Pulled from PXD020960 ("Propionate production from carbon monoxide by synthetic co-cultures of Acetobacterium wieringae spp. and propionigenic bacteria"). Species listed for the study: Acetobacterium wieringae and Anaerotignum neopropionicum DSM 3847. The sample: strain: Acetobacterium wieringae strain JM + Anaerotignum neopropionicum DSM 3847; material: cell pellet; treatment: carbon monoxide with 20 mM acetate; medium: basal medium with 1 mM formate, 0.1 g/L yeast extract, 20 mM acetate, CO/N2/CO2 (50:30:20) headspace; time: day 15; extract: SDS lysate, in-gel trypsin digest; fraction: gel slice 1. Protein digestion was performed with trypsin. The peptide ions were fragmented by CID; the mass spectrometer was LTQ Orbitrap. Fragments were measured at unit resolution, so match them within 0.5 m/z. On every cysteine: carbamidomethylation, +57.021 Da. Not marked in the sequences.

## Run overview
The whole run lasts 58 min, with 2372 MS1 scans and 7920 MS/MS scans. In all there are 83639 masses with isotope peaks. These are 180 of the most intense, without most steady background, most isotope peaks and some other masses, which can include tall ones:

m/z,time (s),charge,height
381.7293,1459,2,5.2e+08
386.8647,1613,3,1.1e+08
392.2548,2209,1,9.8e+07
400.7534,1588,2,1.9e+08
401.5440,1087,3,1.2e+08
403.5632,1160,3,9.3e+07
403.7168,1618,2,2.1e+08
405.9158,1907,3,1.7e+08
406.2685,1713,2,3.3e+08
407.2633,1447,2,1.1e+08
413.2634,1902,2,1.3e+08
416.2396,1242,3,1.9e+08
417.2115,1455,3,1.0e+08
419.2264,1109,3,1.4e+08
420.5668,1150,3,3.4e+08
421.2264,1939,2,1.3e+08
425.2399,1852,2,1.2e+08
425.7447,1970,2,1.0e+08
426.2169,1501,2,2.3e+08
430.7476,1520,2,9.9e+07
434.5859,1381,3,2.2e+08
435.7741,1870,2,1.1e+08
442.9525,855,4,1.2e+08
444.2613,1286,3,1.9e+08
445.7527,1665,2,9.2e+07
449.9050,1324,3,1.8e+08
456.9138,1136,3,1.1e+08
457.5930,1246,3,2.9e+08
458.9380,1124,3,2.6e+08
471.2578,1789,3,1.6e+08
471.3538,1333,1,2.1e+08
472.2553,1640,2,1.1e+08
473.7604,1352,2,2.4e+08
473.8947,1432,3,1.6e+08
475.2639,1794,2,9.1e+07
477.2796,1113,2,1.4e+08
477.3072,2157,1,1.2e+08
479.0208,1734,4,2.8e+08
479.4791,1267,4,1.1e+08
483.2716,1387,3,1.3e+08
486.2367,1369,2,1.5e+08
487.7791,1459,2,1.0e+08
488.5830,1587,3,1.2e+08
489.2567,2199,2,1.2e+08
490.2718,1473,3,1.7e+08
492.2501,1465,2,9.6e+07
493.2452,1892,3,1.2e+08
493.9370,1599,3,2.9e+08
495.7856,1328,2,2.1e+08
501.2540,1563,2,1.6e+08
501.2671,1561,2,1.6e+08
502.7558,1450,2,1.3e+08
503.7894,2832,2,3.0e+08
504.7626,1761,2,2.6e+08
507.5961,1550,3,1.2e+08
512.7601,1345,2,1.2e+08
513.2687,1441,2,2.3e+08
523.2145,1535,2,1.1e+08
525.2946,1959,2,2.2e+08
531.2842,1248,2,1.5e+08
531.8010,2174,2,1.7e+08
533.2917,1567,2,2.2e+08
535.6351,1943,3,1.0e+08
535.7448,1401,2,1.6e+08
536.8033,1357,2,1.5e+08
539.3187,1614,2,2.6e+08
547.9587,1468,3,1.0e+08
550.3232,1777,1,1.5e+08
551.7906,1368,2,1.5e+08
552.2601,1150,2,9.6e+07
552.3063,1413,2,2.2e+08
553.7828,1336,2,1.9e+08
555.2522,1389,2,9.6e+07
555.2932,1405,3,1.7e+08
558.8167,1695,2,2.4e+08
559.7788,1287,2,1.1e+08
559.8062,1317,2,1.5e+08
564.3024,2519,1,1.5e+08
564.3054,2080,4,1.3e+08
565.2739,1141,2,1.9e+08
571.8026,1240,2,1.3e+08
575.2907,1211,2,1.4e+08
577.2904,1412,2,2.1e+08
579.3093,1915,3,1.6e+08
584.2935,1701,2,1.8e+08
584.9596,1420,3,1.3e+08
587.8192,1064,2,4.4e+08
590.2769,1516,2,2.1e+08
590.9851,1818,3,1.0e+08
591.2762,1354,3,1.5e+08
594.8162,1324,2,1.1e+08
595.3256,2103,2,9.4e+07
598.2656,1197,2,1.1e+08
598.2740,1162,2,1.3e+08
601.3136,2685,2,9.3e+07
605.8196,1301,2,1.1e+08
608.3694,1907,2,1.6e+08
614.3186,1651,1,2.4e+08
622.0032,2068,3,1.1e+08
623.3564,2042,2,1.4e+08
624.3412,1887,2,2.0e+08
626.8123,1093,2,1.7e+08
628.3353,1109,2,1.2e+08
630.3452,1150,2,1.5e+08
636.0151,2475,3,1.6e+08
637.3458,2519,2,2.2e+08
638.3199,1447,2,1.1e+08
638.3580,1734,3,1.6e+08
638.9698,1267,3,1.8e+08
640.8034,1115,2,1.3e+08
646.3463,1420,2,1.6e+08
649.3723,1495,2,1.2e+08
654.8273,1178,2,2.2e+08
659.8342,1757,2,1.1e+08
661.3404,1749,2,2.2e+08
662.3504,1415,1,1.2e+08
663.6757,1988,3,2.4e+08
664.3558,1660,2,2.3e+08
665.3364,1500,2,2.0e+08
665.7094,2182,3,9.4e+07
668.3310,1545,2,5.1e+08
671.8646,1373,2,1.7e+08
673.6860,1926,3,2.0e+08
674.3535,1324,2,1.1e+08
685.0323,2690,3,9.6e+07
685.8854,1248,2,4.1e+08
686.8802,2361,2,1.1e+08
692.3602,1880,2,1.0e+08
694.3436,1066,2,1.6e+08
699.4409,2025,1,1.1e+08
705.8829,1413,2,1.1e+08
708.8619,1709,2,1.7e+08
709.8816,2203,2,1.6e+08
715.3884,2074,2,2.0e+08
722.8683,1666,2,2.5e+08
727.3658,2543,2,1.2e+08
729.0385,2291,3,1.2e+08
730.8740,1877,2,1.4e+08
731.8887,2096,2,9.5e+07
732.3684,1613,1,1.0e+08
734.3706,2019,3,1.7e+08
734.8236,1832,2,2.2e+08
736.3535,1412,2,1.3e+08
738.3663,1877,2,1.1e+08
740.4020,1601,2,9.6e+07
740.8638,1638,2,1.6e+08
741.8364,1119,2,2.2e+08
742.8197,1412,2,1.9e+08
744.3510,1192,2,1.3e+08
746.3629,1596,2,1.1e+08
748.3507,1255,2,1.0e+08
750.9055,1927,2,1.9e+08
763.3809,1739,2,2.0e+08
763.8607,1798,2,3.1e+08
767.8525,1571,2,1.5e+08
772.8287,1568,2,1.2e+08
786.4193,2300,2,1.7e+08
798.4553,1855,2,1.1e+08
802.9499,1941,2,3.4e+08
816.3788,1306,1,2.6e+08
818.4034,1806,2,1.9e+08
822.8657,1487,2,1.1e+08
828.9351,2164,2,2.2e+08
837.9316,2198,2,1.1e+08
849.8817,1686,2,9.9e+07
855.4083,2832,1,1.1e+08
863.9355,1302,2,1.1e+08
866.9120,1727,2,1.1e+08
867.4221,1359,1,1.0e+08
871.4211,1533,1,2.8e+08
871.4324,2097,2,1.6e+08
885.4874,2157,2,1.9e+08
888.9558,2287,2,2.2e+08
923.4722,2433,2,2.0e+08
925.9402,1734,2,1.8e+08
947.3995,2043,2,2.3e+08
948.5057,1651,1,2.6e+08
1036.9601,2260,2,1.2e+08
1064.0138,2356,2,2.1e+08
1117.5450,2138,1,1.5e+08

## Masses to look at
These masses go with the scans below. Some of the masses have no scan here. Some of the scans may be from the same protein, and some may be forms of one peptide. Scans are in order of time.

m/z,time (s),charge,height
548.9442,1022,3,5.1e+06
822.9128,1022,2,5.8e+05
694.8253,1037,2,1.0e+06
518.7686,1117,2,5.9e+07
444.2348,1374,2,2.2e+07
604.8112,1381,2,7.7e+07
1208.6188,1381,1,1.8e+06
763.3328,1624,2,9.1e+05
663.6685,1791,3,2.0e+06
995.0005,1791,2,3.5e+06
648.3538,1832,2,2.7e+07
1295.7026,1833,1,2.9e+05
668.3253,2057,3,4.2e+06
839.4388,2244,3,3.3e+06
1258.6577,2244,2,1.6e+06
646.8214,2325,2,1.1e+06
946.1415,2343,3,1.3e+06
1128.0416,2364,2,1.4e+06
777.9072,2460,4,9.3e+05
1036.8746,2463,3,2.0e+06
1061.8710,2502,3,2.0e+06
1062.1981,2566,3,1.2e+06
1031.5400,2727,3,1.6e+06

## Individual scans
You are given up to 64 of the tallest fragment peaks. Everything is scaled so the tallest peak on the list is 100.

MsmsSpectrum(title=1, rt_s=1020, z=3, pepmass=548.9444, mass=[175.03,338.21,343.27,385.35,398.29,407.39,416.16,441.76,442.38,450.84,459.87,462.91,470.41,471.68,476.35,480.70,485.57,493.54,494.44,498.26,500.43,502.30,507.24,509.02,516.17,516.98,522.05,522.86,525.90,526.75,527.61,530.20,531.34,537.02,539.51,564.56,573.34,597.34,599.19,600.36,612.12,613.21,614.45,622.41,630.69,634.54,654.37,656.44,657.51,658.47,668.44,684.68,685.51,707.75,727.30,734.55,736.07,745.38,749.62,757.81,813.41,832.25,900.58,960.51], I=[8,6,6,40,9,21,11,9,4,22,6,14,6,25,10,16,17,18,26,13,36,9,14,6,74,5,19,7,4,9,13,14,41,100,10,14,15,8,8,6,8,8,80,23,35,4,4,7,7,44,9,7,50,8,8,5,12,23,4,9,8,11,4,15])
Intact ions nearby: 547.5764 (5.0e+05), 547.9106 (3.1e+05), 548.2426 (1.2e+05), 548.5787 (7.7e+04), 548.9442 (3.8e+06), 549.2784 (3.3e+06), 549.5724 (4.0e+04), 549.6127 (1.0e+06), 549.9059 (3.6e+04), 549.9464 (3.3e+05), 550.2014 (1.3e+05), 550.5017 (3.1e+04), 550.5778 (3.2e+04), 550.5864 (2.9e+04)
Rank 1: KASEEISSQANDPIR, 99%
Peak assignments:
y6++: 343.27
y3+: 385.35
b4-H2O+ or y7-H2O++: 398.29
y7++: 407.39
y8++: 450.84
b9++: 480.70
y9++: 494.44
y4+: 500.43
b10++: 516.17
b11-H2O++: 564.56
b11++: 573.34
y5-NH3+: 597.34
y5+: 614.45
b12++: 630.69
b6+: 658.47
y6-NH3+: 668.44
y6+: 685.51
b14++: 736.07
b7+: 745.38
y7+: 813.41
y8+: 900.58
b9+: 960.51

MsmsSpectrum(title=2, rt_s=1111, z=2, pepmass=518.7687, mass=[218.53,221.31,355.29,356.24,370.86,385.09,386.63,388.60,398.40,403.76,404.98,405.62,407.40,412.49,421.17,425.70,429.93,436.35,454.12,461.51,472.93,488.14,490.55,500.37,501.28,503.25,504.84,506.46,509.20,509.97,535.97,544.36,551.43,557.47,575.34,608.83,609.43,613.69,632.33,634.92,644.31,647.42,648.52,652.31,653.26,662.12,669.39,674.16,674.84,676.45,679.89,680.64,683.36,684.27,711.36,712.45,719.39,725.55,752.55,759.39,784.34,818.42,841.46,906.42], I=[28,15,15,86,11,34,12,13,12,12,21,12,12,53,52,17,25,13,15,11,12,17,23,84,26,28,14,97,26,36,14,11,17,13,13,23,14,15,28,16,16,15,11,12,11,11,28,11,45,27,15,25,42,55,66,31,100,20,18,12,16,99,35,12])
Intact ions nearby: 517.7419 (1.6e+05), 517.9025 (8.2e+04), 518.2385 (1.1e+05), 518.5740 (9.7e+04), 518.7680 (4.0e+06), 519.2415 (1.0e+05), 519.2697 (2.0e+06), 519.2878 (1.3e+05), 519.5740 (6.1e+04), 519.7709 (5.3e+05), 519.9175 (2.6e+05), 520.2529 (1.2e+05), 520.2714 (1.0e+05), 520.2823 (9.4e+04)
Rank 1: FAVSTTPDAK, 60%
Peak assignments:
b5+: 506.46
p-H2O++: 509.97
y6+: 632.33
y7+: 719.39
y8+: 818.42

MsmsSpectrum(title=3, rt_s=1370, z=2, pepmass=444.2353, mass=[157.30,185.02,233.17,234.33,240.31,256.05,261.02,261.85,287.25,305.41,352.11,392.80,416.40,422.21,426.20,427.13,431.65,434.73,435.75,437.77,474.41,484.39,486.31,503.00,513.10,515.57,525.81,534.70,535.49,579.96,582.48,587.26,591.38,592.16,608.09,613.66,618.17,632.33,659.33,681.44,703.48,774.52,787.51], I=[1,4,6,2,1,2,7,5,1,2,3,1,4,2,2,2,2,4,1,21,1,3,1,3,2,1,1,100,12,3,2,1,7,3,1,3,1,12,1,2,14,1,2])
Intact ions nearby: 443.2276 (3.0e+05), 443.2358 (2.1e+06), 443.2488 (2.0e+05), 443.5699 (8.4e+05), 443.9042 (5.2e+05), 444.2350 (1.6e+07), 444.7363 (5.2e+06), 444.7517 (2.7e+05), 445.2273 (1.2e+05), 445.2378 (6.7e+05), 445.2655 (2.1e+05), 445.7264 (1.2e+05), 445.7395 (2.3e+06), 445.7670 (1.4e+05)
Rank 1: LAAPSWDK, 80%
Peak assignments:
b2+: 185.02
y6++: 352.11
y5+: 632.33
y6+: 703.48

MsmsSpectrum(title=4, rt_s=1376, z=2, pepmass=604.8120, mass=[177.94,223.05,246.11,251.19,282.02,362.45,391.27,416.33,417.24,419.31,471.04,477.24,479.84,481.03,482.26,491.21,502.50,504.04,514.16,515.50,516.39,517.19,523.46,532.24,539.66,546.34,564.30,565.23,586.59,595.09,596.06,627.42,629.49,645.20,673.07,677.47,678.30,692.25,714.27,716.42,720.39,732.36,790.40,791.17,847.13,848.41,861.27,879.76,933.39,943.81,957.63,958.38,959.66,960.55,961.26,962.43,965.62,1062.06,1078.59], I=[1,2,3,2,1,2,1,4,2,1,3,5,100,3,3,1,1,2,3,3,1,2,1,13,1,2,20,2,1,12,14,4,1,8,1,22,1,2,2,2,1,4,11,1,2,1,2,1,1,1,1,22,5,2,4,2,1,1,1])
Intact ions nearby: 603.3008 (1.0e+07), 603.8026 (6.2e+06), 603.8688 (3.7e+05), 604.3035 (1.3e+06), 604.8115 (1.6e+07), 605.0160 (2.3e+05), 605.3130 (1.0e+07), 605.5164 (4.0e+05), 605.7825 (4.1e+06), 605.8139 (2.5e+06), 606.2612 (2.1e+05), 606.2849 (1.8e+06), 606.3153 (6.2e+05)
Rank 1: YSPALLSDQSK, 99%
Peak assignments:
a2+: 223.05
b2+: 251.19
y4+: 477.24
y9++: 479.84
b5-H2O+: 514.16
b5+: 532.24
y5+: 564.30
y5+ isotope: 565.23
p-H2O++: 596.06
b6-H2O+: 627.42
b6+: 645.20
y6+: 677.47
y6+ isotope: 678.30
b7+: 732.36
y7+: 790.40
y9+ or b9-NH3+: 958.38

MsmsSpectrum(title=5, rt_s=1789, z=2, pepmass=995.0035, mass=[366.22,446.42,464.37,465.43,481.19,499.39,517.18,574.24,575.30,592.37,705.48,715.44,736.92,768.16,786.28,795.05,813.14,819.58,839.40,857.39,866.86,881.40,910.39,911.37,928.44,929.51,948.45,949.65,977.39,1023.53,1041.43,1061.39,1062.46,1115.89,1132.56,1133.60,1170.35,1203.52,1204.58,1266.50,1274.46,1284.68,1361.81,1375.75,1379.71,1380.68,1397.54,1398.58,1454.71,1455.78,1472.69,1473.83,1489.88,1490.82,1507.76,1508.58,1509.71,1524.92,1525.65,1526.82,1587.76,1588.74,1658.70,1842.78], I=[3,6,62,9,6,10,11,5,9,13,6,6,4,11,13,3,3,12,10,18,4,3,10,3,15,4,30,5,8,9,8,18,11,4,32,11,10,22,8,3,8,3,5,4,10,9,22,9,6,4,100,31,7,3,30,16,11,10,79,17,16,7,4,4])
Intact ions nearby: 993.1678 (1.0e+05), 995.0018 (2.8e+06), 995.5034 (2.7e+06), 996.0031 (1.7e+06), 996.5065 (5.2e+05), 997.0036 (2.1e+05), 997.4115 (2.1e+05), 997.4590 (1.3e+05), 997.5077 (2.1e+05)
Rank 1: GTTAADPTAAAIENIQPGYK, 99%
Peak assignments:
y4+: 464.37
y4+ isotope: 465.43
b6+: 517.18
y5-H2O+: 574.24
y5-NH3+: 575.30
y5+: 592.37
y6+: 705.48
b8+: 715.44
y14++: 736.92
b9+: 786.28
y7+: 819.58
b10-H2O+: 839.40
b10+: 857.39
b11-H2O+: 910.39
b11+: 928.44
b11+ isotope: 929.51
y8+: 948.45
b12-H2O+: 1023.53
b12+: 1041.43
y9+: 1061.39
y9+ isotope: 1062.46
y10+: 1132.56
y10+ isotope: 1133.60
y11+: 1203.52
y11+ isotope: 1204.58
b14-H2O+: 1266.50
b14+: 1284.68
y13+: 1375.75
b15-H2O+: 1379.71
b15-H2O+ isotope: 1380.68
b15+: 1397.54
b15+ isotope: 1398.58
y14-H2O+: 1454.71
y14+: 1472.69
y14+ isotope: 1473.83
b16-H2O+: 1507.76
b16-H2O+ isotope: 1508.58
b16+: 1525.65
b16+ isotope: 1526.82
y15+: 1587.76
y15+ isotope: 1588.74
y16+: 1658.70
b19+: 1842.78

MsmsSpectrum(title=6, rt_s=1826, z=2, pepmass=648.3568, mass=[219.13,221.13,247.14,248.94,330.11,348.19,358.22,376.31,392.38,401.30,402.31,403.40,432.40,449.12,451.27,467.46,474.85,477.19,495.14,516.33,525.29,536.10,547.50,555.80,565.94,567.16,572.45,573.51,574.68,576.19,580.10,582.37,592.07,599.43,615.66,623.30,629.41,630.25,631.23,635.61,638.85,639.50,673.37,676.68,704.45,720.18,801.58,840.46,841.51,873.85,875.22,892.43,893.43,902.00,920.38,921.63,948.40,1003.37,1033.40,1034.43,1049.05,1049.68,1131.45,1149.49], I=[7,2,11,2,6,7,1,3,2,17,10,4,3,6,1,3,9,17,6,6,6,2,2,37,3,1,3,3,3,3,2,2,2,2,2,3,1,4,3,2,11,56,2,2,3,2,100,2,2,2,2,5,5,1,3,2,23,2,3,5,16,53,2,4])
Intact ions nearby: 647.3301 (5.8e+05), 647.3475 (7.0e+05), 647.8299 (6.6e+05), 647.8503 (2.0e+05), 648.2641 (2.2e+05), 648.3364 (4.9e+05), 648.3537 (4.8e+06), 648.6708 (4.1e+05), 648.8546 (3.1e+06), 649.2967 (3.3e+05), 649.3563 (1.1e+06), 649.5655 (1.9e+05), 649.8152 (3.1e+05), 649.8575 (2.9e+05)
Rank 1: FVTFPQTVTGAK, 99%
Peak assignments:
a2+: 219.13
b2+: 247.14
b3-H2O+: 330.11
b3+: 348.19
y4+: 376.31
y8++: 401.30
y9++: 474.85
b4-H2O+: 477.19
b4+: 495.14
y10++: 525.29
y6+: 576.19
p-H2O++: 639.50
y7+: 704.45
y8+: 801.58
a8+: 892.43
b8+: 920.38
y9+: 948.40
b9-H2O+: 1003.37
y10+: 1049.68
b11+: 1149.49

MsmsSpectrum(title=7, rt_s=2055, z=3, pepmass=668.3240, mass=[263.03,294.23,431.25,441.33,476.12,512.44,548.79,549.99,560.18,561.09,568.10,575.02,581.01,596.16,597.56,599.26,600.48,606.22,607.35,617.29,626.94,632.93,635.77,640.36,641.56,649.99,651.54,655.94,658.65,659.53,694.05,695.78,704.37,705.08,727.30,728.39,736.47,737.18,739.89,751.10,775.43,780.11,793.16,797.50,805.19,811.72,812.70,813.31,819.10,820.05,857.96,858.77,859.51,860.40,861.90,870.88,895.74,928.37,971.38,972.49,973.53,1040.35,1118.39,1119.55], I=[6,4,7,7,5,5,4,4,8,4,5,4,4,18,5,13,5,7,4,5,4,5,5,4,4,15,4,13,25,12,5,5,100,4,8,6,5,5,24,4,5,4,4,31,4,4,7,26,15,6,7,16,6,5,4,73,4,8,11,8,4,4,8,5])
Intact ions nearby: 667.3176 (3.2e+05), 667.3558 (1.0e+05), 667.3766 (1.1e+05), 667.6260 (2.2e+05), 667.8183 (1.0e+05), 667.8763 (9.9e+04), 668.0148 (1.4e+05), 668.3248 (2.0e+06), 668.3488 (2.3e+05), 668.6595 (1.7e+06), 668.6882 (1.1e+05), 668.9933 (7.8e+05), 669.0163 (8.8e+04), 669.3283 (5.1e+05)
Rank 1: FDFDAPVDGNNTITLHAR, 99%
Peak assignments:
b2+: 263.03
y10++: 548.79
b5+: 596.16
y12++: 655.94
y13++: 704.37
y14++: 739.89
y15++: 797.50
y16++: 870.88

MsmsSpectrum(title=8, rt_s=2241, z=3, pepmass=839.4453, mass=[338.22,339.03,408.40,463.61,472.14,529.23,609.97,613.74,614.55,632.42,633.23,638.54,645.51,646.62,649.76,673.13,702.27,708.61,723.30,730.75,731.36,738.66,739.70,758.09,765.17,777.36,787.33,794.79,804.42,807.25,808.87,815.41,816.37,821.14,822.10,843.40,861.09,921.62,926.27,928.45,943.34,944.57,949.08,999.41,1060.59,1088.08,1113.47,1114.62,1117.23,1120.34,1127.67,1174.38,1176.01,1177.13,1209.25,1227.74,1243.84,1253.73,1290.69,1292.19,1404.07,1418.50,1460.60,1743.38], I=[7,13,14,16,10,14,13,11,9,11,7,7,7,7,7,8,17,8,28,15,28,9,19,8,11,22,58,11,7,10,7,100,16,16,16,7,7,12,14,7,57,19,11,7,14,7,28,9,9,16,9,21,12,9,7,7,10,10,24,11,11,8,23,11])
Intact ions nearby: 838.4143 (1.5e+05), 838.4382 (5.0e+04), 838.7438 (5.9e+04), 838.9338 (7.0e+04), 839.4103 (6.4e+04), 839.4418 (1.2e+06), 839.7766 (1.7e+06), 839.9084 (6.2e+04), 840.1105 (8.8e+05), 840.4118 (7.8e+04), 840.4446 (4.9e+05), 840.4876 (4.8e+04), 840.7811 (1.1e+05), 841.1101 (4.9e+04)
Rank 1: VGLDSYNQDANIIGIQPNGSTVIK, 90%
Peak assignments:
y8++: 408.40
b5+: 472.14
y5-H2O+ or y10++: 529.23
y12++: 613.74
b13++: 702.27
b14++: 730.75
b15++: 787.33
y8+: 815.41
y8+ isotope: 816.37
y9+: 943.34
y11+: 1113.47
y11+ isotope: 1114.62
y23++: 1209.25
b12+: 1290.69
b14+: 1460.60

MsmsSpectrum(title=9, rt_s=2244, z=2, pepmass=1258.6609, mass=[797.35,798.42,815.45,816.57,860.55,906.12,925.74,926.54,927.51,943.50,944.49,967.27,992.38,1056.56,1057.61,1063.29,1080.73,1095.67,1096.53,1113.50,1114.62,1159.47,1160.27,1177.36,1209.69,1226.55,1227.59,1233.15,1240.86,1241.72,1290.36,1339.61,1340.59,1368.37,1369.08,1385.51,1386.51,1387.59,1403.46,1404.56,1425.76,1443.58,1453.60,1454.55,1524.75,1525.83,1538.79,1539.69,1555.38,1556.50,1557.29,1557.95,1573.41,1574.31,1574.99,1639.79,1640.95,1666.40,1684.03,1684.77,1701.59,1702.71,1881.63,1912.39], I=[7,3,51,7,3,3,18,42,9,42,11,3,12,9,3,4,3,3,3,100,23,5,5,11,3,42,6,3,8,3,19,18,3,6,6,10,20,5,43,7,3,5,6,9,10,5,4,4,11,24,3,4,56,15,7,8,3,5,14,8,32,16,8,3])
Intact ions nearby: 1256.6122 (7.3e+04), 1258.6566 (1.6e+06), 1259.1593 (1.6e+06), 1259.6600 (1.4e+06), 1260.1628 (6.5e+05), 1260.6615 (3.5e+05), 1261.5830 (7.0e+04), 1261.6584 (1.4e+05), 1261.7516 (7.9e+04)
The same neutral mass as scan 8, at another charge and at about the same time. The peaks in common include that scan's b12+, y8+, y9+ and y11+.
Rank 1: VGLDSYNQDANIIGIQPNGSTVIK, 90%
Peak assignments:
y8-H2O+: 797.35
y8+: 815.45
y8+ isotope: 816.57
y9+: 943.50
y9+ isotope: 944.49
b9+: 992.38
y10+: 1056.56
y10+ isotope: 1057.61
b10+: 1063.29
y11-NH3+: 1096.53
y11+: 1113.50
y11+ isotope: 1114.62
b11-H2O+: 1159.47
b11-NH3+: 1160.27
b11+: 1177.36
y12+: 1226.55
y12+ isotope: 1227.59
b12+: 1290.36
y13+: 1339.61
y13+ isotope: 1340.59
b13-H2O+: 1385.51
b13-NH3+: 1386.51
b13-NH3+ isotope: 1387.59
b13+: 1403.46
b13+ isotope: 1404.56
b14-NH3+: 1443.58
y14+: 1453.60
y15+: 1524.75
y15+ isotope: 1525.83
b15-NH3+: 1556.50
b15+: 1573.41
b15+ isotope: 1574.31
y16+: 1639.79
y16+ isotope: 1640.95
b16-NH3+: 1684.77
b16+: 1701.59
b16+ isotope: 1702.71

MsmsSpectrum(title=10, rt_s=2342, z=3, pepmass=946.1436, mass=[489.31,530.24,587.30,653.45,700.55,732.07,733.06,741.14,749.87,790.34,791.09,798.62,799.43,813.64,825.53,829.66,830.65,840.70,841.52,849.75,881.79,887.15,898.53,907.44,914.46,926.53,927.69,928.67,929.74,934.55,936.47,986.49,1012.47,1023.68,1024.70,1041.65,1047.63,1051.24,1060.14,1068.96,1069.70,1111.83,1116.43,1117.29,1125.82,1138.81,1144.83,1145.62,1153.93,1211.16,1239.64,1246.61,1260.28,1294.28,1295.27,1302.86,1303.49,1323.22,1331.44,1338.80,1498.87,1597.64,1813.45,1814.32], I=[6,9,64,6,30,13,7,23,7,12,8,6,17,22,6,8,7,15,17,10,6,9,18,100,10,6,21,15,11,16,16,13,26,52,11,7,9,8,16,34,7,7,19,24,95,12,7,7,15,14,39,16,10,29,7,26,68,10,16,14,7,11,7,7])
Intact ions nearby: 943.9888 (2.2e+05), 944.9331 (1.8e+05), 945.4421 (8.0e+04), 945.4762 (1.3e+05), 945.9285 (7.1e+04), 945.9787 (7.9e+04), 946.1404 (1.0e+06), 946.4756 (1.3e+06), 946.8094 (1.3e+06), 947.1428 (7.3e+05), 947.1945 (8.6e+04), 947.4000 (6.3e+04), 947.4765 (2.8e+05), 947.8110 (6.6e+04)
Rank 1: TTDGHGTLNGNTDDVVTDPILIGNAIGR, 99%
Peak assignments:
y5+: 530.24
y6+: 587.30
y7+ or b14++: 700.55
b15-H2O++: 741.14
b15++: 749.87
b16-H2O++: 790.34
b16++: 799.43
y8+: 813.64
y16-H2O++: 825.53
y25+++: 840.70
b18-H2O++: 898.53
b18++: 907.44
b10-H2O+: 936.47
b20++: 1012.47
y10+: 1023.68
y10+ isotope: 1024.70
b21-H2O++: 1060.14
b21++: 1068.96
b22++: 1125.82
y11+: 1138.81
b24++: 1211.16
y12+: 1239.64
b25++: 1246.61
y25++: 1260.28
b26-H2O++: 1294.28
b26++: 1303.49
y13+: 1338.80
b15+: 1498.87
b16+: 1597.64

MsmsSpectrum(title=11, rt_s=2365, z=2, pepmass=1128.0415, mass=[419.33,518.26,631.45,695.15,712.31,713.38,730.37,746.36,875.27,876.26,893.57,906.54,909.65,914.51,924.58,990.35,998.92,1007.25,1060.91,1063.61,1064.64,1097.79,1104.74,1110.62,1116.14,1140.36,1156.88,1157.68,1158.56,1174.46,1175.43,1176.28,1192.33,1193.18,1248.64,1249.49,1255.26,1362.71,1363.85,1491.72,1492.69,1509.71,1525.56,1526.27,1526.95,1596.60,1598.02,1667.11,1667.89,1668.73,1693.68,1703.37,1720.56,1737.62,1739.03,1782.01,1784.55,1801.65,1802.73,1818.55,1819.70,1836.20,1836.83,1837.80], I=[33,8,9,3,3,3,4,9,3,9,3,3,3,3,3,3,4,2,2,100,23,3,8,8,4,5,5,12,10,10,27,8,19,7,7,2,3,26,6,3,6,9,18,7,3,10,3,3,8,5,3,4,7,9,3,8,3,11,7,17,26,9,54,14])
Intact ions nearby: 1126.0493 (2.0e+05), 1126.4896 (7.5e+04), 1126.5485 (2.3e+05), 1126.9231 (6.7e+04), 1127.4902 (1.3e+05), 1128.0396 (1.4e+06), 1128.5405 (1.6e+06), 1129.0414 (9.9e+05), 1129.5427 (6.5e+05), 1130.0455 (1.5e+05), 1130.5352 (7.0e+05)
Rank 1: GTSDLNAAYNNAPGYDIVPFR, 99%
Peak assignments:
y3+: 419.33
y4+: 518.26
y5+: 631.45
b8-H2O+: 712.31
b8+: 730.37
y6+: 746.36
b9-H2O+: 875.27
b9-NH3+: 876.26
b9+: 893.57
y7+: 909.65
b10-NH3+: 990.35
y9+: 1063.61
y9+ isotope: 1064.64
b12-H2O+: 1174.46
b12-NH3+: 1175.43
b12-NH3+ isotope: 1176.28
b12+: 1192.33
b12+ isotope: 1193.18
y11+: 1248.64
y11+ isotope: 1249.49
y12+: 1362.71
y12+ isotope: 1363.85
b15-H2O+: 1491.72
b15-NH3+: 1492.69
b15+: 1509.71
y13+: 1525.56
y14+: 1596.60
y15+: 1667.89
y15+ isotope: 1668.73
b17+: 1737.62
y16+: 1782.01
b18-NH3+: 1819.70
b18+: 1836.83
b18+ isotope: 1837.80

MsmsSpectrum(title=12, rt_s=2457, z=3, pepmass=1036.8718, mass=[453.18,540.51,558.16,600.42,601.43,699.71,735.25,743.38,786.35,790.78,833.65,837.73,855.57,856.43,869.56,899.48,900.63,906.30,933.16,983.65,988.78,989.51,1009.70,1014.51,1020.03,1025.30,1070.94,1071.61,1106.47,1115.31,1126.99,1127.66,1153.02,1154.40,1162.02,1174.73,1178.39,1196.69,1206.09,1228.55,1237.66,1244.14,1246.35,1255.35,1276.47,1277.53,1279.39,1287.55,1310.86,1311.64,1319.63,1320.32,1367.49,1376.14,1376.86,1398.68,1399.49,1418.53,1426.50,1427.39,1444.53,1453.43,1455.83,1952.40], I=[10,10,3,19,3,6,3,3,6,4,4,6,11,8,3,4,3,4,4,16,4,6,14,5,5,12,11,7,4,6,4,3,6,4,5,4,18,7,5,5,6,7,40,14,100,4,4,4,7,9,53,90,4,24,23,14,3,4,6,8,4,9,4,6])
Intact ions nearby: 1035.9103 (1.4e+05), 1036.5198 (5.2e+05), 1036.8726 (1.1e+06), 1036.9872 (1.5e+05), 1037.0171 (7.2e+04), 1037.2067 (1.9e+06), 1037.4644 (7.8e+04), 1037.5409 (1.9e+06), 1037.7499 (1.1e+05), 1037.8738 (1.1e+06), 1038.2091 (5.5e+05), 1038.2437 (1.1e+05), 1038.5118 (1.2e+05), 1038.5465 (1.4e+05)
Rank 1: AAGGTISPVTISGVHM(ox)NTPWTDISVPTVVGK, 99%
Peak assignments:
b6-H2O+: 453.18
b7-H2O+: 540.51
y6+: 600.42
y6+ isotope: 601.43
b10+: 855.57
y9+: 899.48
y29-H2O+++: 983.65
y10+: 1014.51
y20++: 1070.94
y21++: 1127.66
b23++: 1162.02
y22++: 1178.39
b24-H2O++: 1196.69
b25-H2O++: 1246.35
b25++: 1255.35
y24++: 1276.47
y25-H2O++: 1310.86
y25++: 1319.63
y26++: 1376.14
y13+: 1398.68
y13+ isotope: 1399.49
b29++: 1453.43

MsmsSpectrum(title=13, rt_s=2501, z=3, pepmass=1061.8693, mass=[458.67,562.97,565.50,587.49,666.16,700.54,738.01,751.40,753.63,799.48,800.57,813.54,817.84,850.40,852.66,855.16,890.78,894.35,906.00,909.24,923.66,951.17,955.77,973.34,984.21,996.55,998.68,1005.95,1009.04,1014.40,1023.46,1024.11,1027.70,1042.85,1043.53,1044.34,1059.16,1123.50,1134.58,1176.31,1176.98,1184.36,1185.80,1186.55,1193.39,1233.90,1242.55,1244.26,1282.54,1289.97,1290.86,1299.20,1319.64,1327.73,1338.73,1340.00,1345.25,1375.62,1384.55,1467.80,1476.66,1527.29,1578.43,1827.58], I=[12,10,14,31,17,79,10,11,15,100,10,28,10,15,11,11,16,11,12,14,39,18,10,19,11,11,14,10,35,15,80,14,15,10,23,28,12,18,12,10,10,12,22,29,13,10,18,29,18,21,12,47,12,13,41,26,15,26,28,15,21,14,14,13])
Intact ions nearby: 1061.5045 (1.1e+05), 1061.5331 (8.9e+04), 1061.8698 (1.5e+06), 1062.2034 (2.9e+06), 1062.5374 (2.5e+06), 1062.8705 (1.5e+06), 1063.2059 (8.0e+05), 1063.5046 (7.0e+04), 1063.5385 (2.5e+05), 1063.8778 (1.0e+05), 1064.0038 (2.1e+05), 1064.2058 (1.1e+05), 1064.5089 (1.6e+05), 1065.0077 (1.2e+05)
Against scan 10, this peptide measures about 347.18 Da heavier. The peaks in common include scan 10's y6+, y8+ and y13+. Moved by the same mass, divided by the ion's charge: that scan's b15++ to 923.66 (b18++ here), b16++ to 973.34 (b19++ here), b20++ to 1186.55 (b23++ here), b21++ to 1242.55 (b24++ here), b22++ to 1299.20 (b25++ here).
Rank 1: VTFTTDGHGTLNGNTDDVVTDPILIGNAIGR, 90%
Peak assignments:
b9++: 458.67
y6+: 587.49
y7+: 700.54
y8+: 813.54
b18++: 923.66
b19++: 973.34
b20++ or y10+: 1023.46
y20++: 1027.70
y22++: 1134.58
b23++: 1186.55
b24++: 1242.55
b25++: 1299.20
b26++: 1327.73
y13+: 1338.73
b27-H2O++: 1375.62
b27++: 1384.55
b29-H2O++: 1467.80
b29++: 1476.66

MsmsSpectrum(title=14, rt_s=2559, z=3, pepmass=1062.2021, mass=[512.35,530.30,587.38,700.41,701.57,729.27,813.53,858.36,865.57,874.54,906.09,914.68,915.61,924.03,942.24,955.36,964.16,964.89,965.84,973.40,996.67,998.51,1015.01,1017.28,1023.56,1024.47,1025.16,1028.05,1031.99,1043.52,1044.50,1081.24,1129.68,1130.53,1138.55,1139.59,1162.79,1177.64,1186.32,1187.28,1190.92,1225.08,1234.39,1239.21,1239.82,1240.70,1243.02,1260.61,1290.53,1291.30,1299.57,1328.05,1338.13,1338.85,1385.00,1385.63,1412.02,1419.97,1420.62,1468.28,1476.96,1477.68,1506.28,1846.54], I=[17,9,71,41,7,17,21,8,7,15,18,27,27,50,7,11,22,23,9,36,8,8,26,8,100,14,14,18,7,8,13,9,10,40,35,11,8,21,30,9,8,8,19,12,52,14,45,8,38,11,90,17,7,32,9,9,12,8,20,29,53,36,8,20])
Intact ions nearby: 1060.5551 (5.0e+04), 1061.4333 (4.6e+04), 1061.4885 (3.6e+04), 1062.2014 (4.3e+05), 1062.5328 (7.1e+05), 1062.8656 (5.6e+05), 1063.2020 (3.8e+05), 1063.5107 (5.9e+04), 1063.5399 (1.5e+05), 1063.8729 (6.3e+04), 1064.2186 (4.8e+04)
Relative to scan 13, the neutral mass is about 1.00 Da heavier. Recurring here: scan 13's b26++, b27++, b29++, y6+, y7+, y8+, y13+ and y20++.
Rank 1: VTFTTDGHGTLN(deam)GNTDDVVTDPILIGNAIGR, 70%; alternatively VTFTTDGHGTLNGN(deam)TDDVVTDPILIGNAIGR, 20%
Too few site-determining ions to place the modification firmly.
Peak assignments for the first candidate:
y5-H2O+ or y10++: 512.35
y5+: 530.30
y6+: 587.38
y7+: 700.41
y7+ isotope: 701.57
y8+: 813.53
b17-H2O++: 865.57
b17++: 874.54
b18++: 924.03
y18++: 942.24
b19-NH3++ or b19-H2O++: 964.89
b19++: 973.40
b20-H2O++: 1015.01
b10+: 1017.28
y10+: 1023.56
y10+ isotope: 1024.47
y20++: 1028.05
b11+: 1130.53
y11+: 1138.55
y11+ isotope: 1139.59
b23-H2O++: 1177.64
b23++: 1186.32
y12+: 1239.82
y12+ isotope: 1240.70
b24++: 1243.02
y25++: 1260.61
b25-H2O++: 1290.53
b25++: 1299.57
b26++: 1328.05
y13+: 1338.85
b27++: 1385.00
y14-H2O+: 1419.97
b28++: 1420.62
b29-H2O++: 1468.28
b29++: 1476.96

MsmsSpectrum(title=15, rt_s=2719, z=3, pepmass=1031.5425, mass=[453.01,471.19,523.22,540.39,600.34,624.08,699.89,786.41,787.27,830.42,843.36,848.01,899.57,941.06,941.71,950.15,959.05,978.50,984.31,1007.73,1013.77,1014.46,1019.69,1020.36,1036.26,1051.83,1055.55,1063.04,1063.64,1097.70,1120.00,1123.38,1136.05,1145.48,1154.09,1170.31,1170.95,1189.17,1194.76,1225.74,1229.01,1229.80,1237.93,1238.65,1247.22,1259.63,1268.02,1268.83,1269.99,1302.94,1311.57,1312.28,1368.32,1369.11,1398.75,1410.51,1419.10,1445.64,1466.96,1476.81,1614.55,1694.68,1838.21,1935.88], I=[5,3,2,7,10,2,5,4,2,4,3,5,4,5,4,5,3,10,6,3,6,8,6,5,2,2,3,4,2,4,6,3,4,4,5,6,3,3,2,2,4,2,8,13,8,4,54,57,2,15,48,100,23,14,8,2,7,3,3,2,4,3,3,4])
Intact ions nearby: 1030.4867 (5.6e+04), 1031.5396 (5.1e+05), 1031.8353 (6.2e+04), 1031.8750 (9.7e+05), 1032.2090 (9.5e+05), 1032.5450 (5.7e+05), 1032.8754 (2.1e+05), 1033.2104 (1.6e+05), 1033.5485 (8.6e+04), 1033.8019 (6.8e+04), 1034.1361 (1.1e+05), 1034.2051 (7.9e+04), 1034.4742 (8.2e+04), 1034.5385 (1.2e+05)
Against scan 12, the neutral mass is about 15.99 Da lighter. Shared peaks include scan 12's y6+, y9+, y10+ and y13+. Shifted by that mass, divided by the ion's charge: that scan's b23++ to 1154.09, b25++ to 1247.22, y20++ to 1063.04, y22++ to 1170.31, y24++ to 1268.02.
Rank 1: AAGGTISPVTISGVHMNTPWTDISVPTVVGK, 99%
Peak assignments:
b6+: 471.19
y6+: 600.34
y13++: 699.89
y8+: 786.41
y8+ isotope: 787.27
b18++: 848.01
y9+: 899.57
y17++: 941.71
y29-H2O+++ or y29-NH3+++: 978.50
y10+: 1014.46
y19++: 1019.69
b12+: 1055.55
y20++: 1063.04
b23++: 1154.09
y22++: 1170.31
b25++: 1247.22
y24++: 1268.02
y25-H2O++: 1302.94
y25++: 1311.57
y26++: 1368.32
y13+: 1398.75
b18+: 1694.68

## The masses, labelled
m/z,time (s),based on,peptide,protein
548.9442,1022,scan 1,KASEEISSQANDPIR,Cellulosome-anchoring protein (A0A136WF80)
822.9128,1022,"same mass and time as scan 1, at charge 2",KASEEISSQANDPIR,Cellulosome-anchoring protein (A0A136WF80)
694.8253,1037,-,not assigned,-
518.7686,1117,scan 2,FAVSTTPDAK (uncertain),"Cellulosome-anchoring protein (A0A136WF80), if the peptide is right"
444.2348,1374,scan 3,LAAPSWDK (uncertain),"Cellulosome-anchoring protein (A0A136WF80), if the peptide is right"
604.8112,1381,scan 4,YSPALLSDQSK,Cellulosome-anchoring protein (A0A136WF80)
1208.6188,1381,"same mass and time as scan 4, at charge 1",YSPALLSDQSK,Cellulosome-anchoring protein (A0A136WF80)
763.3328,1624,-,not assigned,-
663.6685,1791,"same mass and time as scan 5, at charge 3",GTTAADPTAAAIENIQPGYK,Cellulosome-anchoring protein (A0A136WF80)
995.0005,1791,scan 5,GTTAADPTAAAIENIQPGYK,Cellulosome-anchoring protein (A0A136WF80)
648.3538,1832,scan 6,FVTFPQTVTGAK,Cellulosome-anchoring protein (A0A136WF80)
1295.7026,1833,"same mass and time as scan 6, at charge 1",FVTFPQTVTGAK,Cellulosome-anchoring protein (A0A136WF80)
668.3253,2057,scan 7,FDFDAPVDGNNTITLHAR,Cellulosome-anchoring protein (A0A136WF80)
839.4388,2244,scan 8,VGLDSYNQDANIIGIQPNGSTVIK,Cellulosome-anchoring protein (A0A136WF80)
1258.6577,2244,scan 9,VGLDSYNQDANIIGIQPNGSTVIK,Cellulosome-anchoring protein (A0A136WF80)
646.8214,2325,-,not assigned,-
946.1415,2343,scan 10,TTDGHGTLNGNTDDVVTDPILIGNAIGR,Cellulosome-anchoring protein (A0A136WF80)
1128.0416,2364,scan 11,GTSDLNAAYNNAPGYDIVPFR,Cellulosome-anchoring protein (A0A136WF80)
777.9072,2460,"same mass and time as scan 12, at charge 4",AAGGTISPVTISGVHM(ox)NTPWTDISVPTVVGK,Cellulosome-anchoring protein (A0A136WF80)
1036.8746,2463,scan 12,AAGGTISPVTISGVHM(ox)NTPWTDISVPTVVGK,Cellulosome-anchoring protein (A0A136WF80)
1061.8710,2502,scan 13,VTFTTDGHGTLNGNTDDVVTDPILIGNAIGR,Cellulosome-anchoring protein (A0A136WF80)
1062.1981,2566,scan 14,VTFTTDGHGTLN(deam)GNTDDVVTDPILIGNAIGR (site uncertain),Cellulosome-anchoring protein (A0A136WF80)
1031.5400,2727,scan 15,AAGGTISPVTISGVHMNTPWTDISVPTVVGK,Cellulosome-anchoring protein (A0A136WF80)

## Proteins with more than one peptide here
- Scans 1, 4, 5, 6, 7, 8, 9, 10, 11, 12, 13, 14 and 15: 10 peptides of Cellulosome-anchoring protein (ancA_4, A0A136WF80, Anaerotignum neopropionicum). These scans cover residues 499-516, 576-599, 663-674, 812-822, 859-879, 1013-1032, 1072-1102, 1166-1196 and 1264-1278 of its 1817 residues. Scans 2 and 3 may belong here too.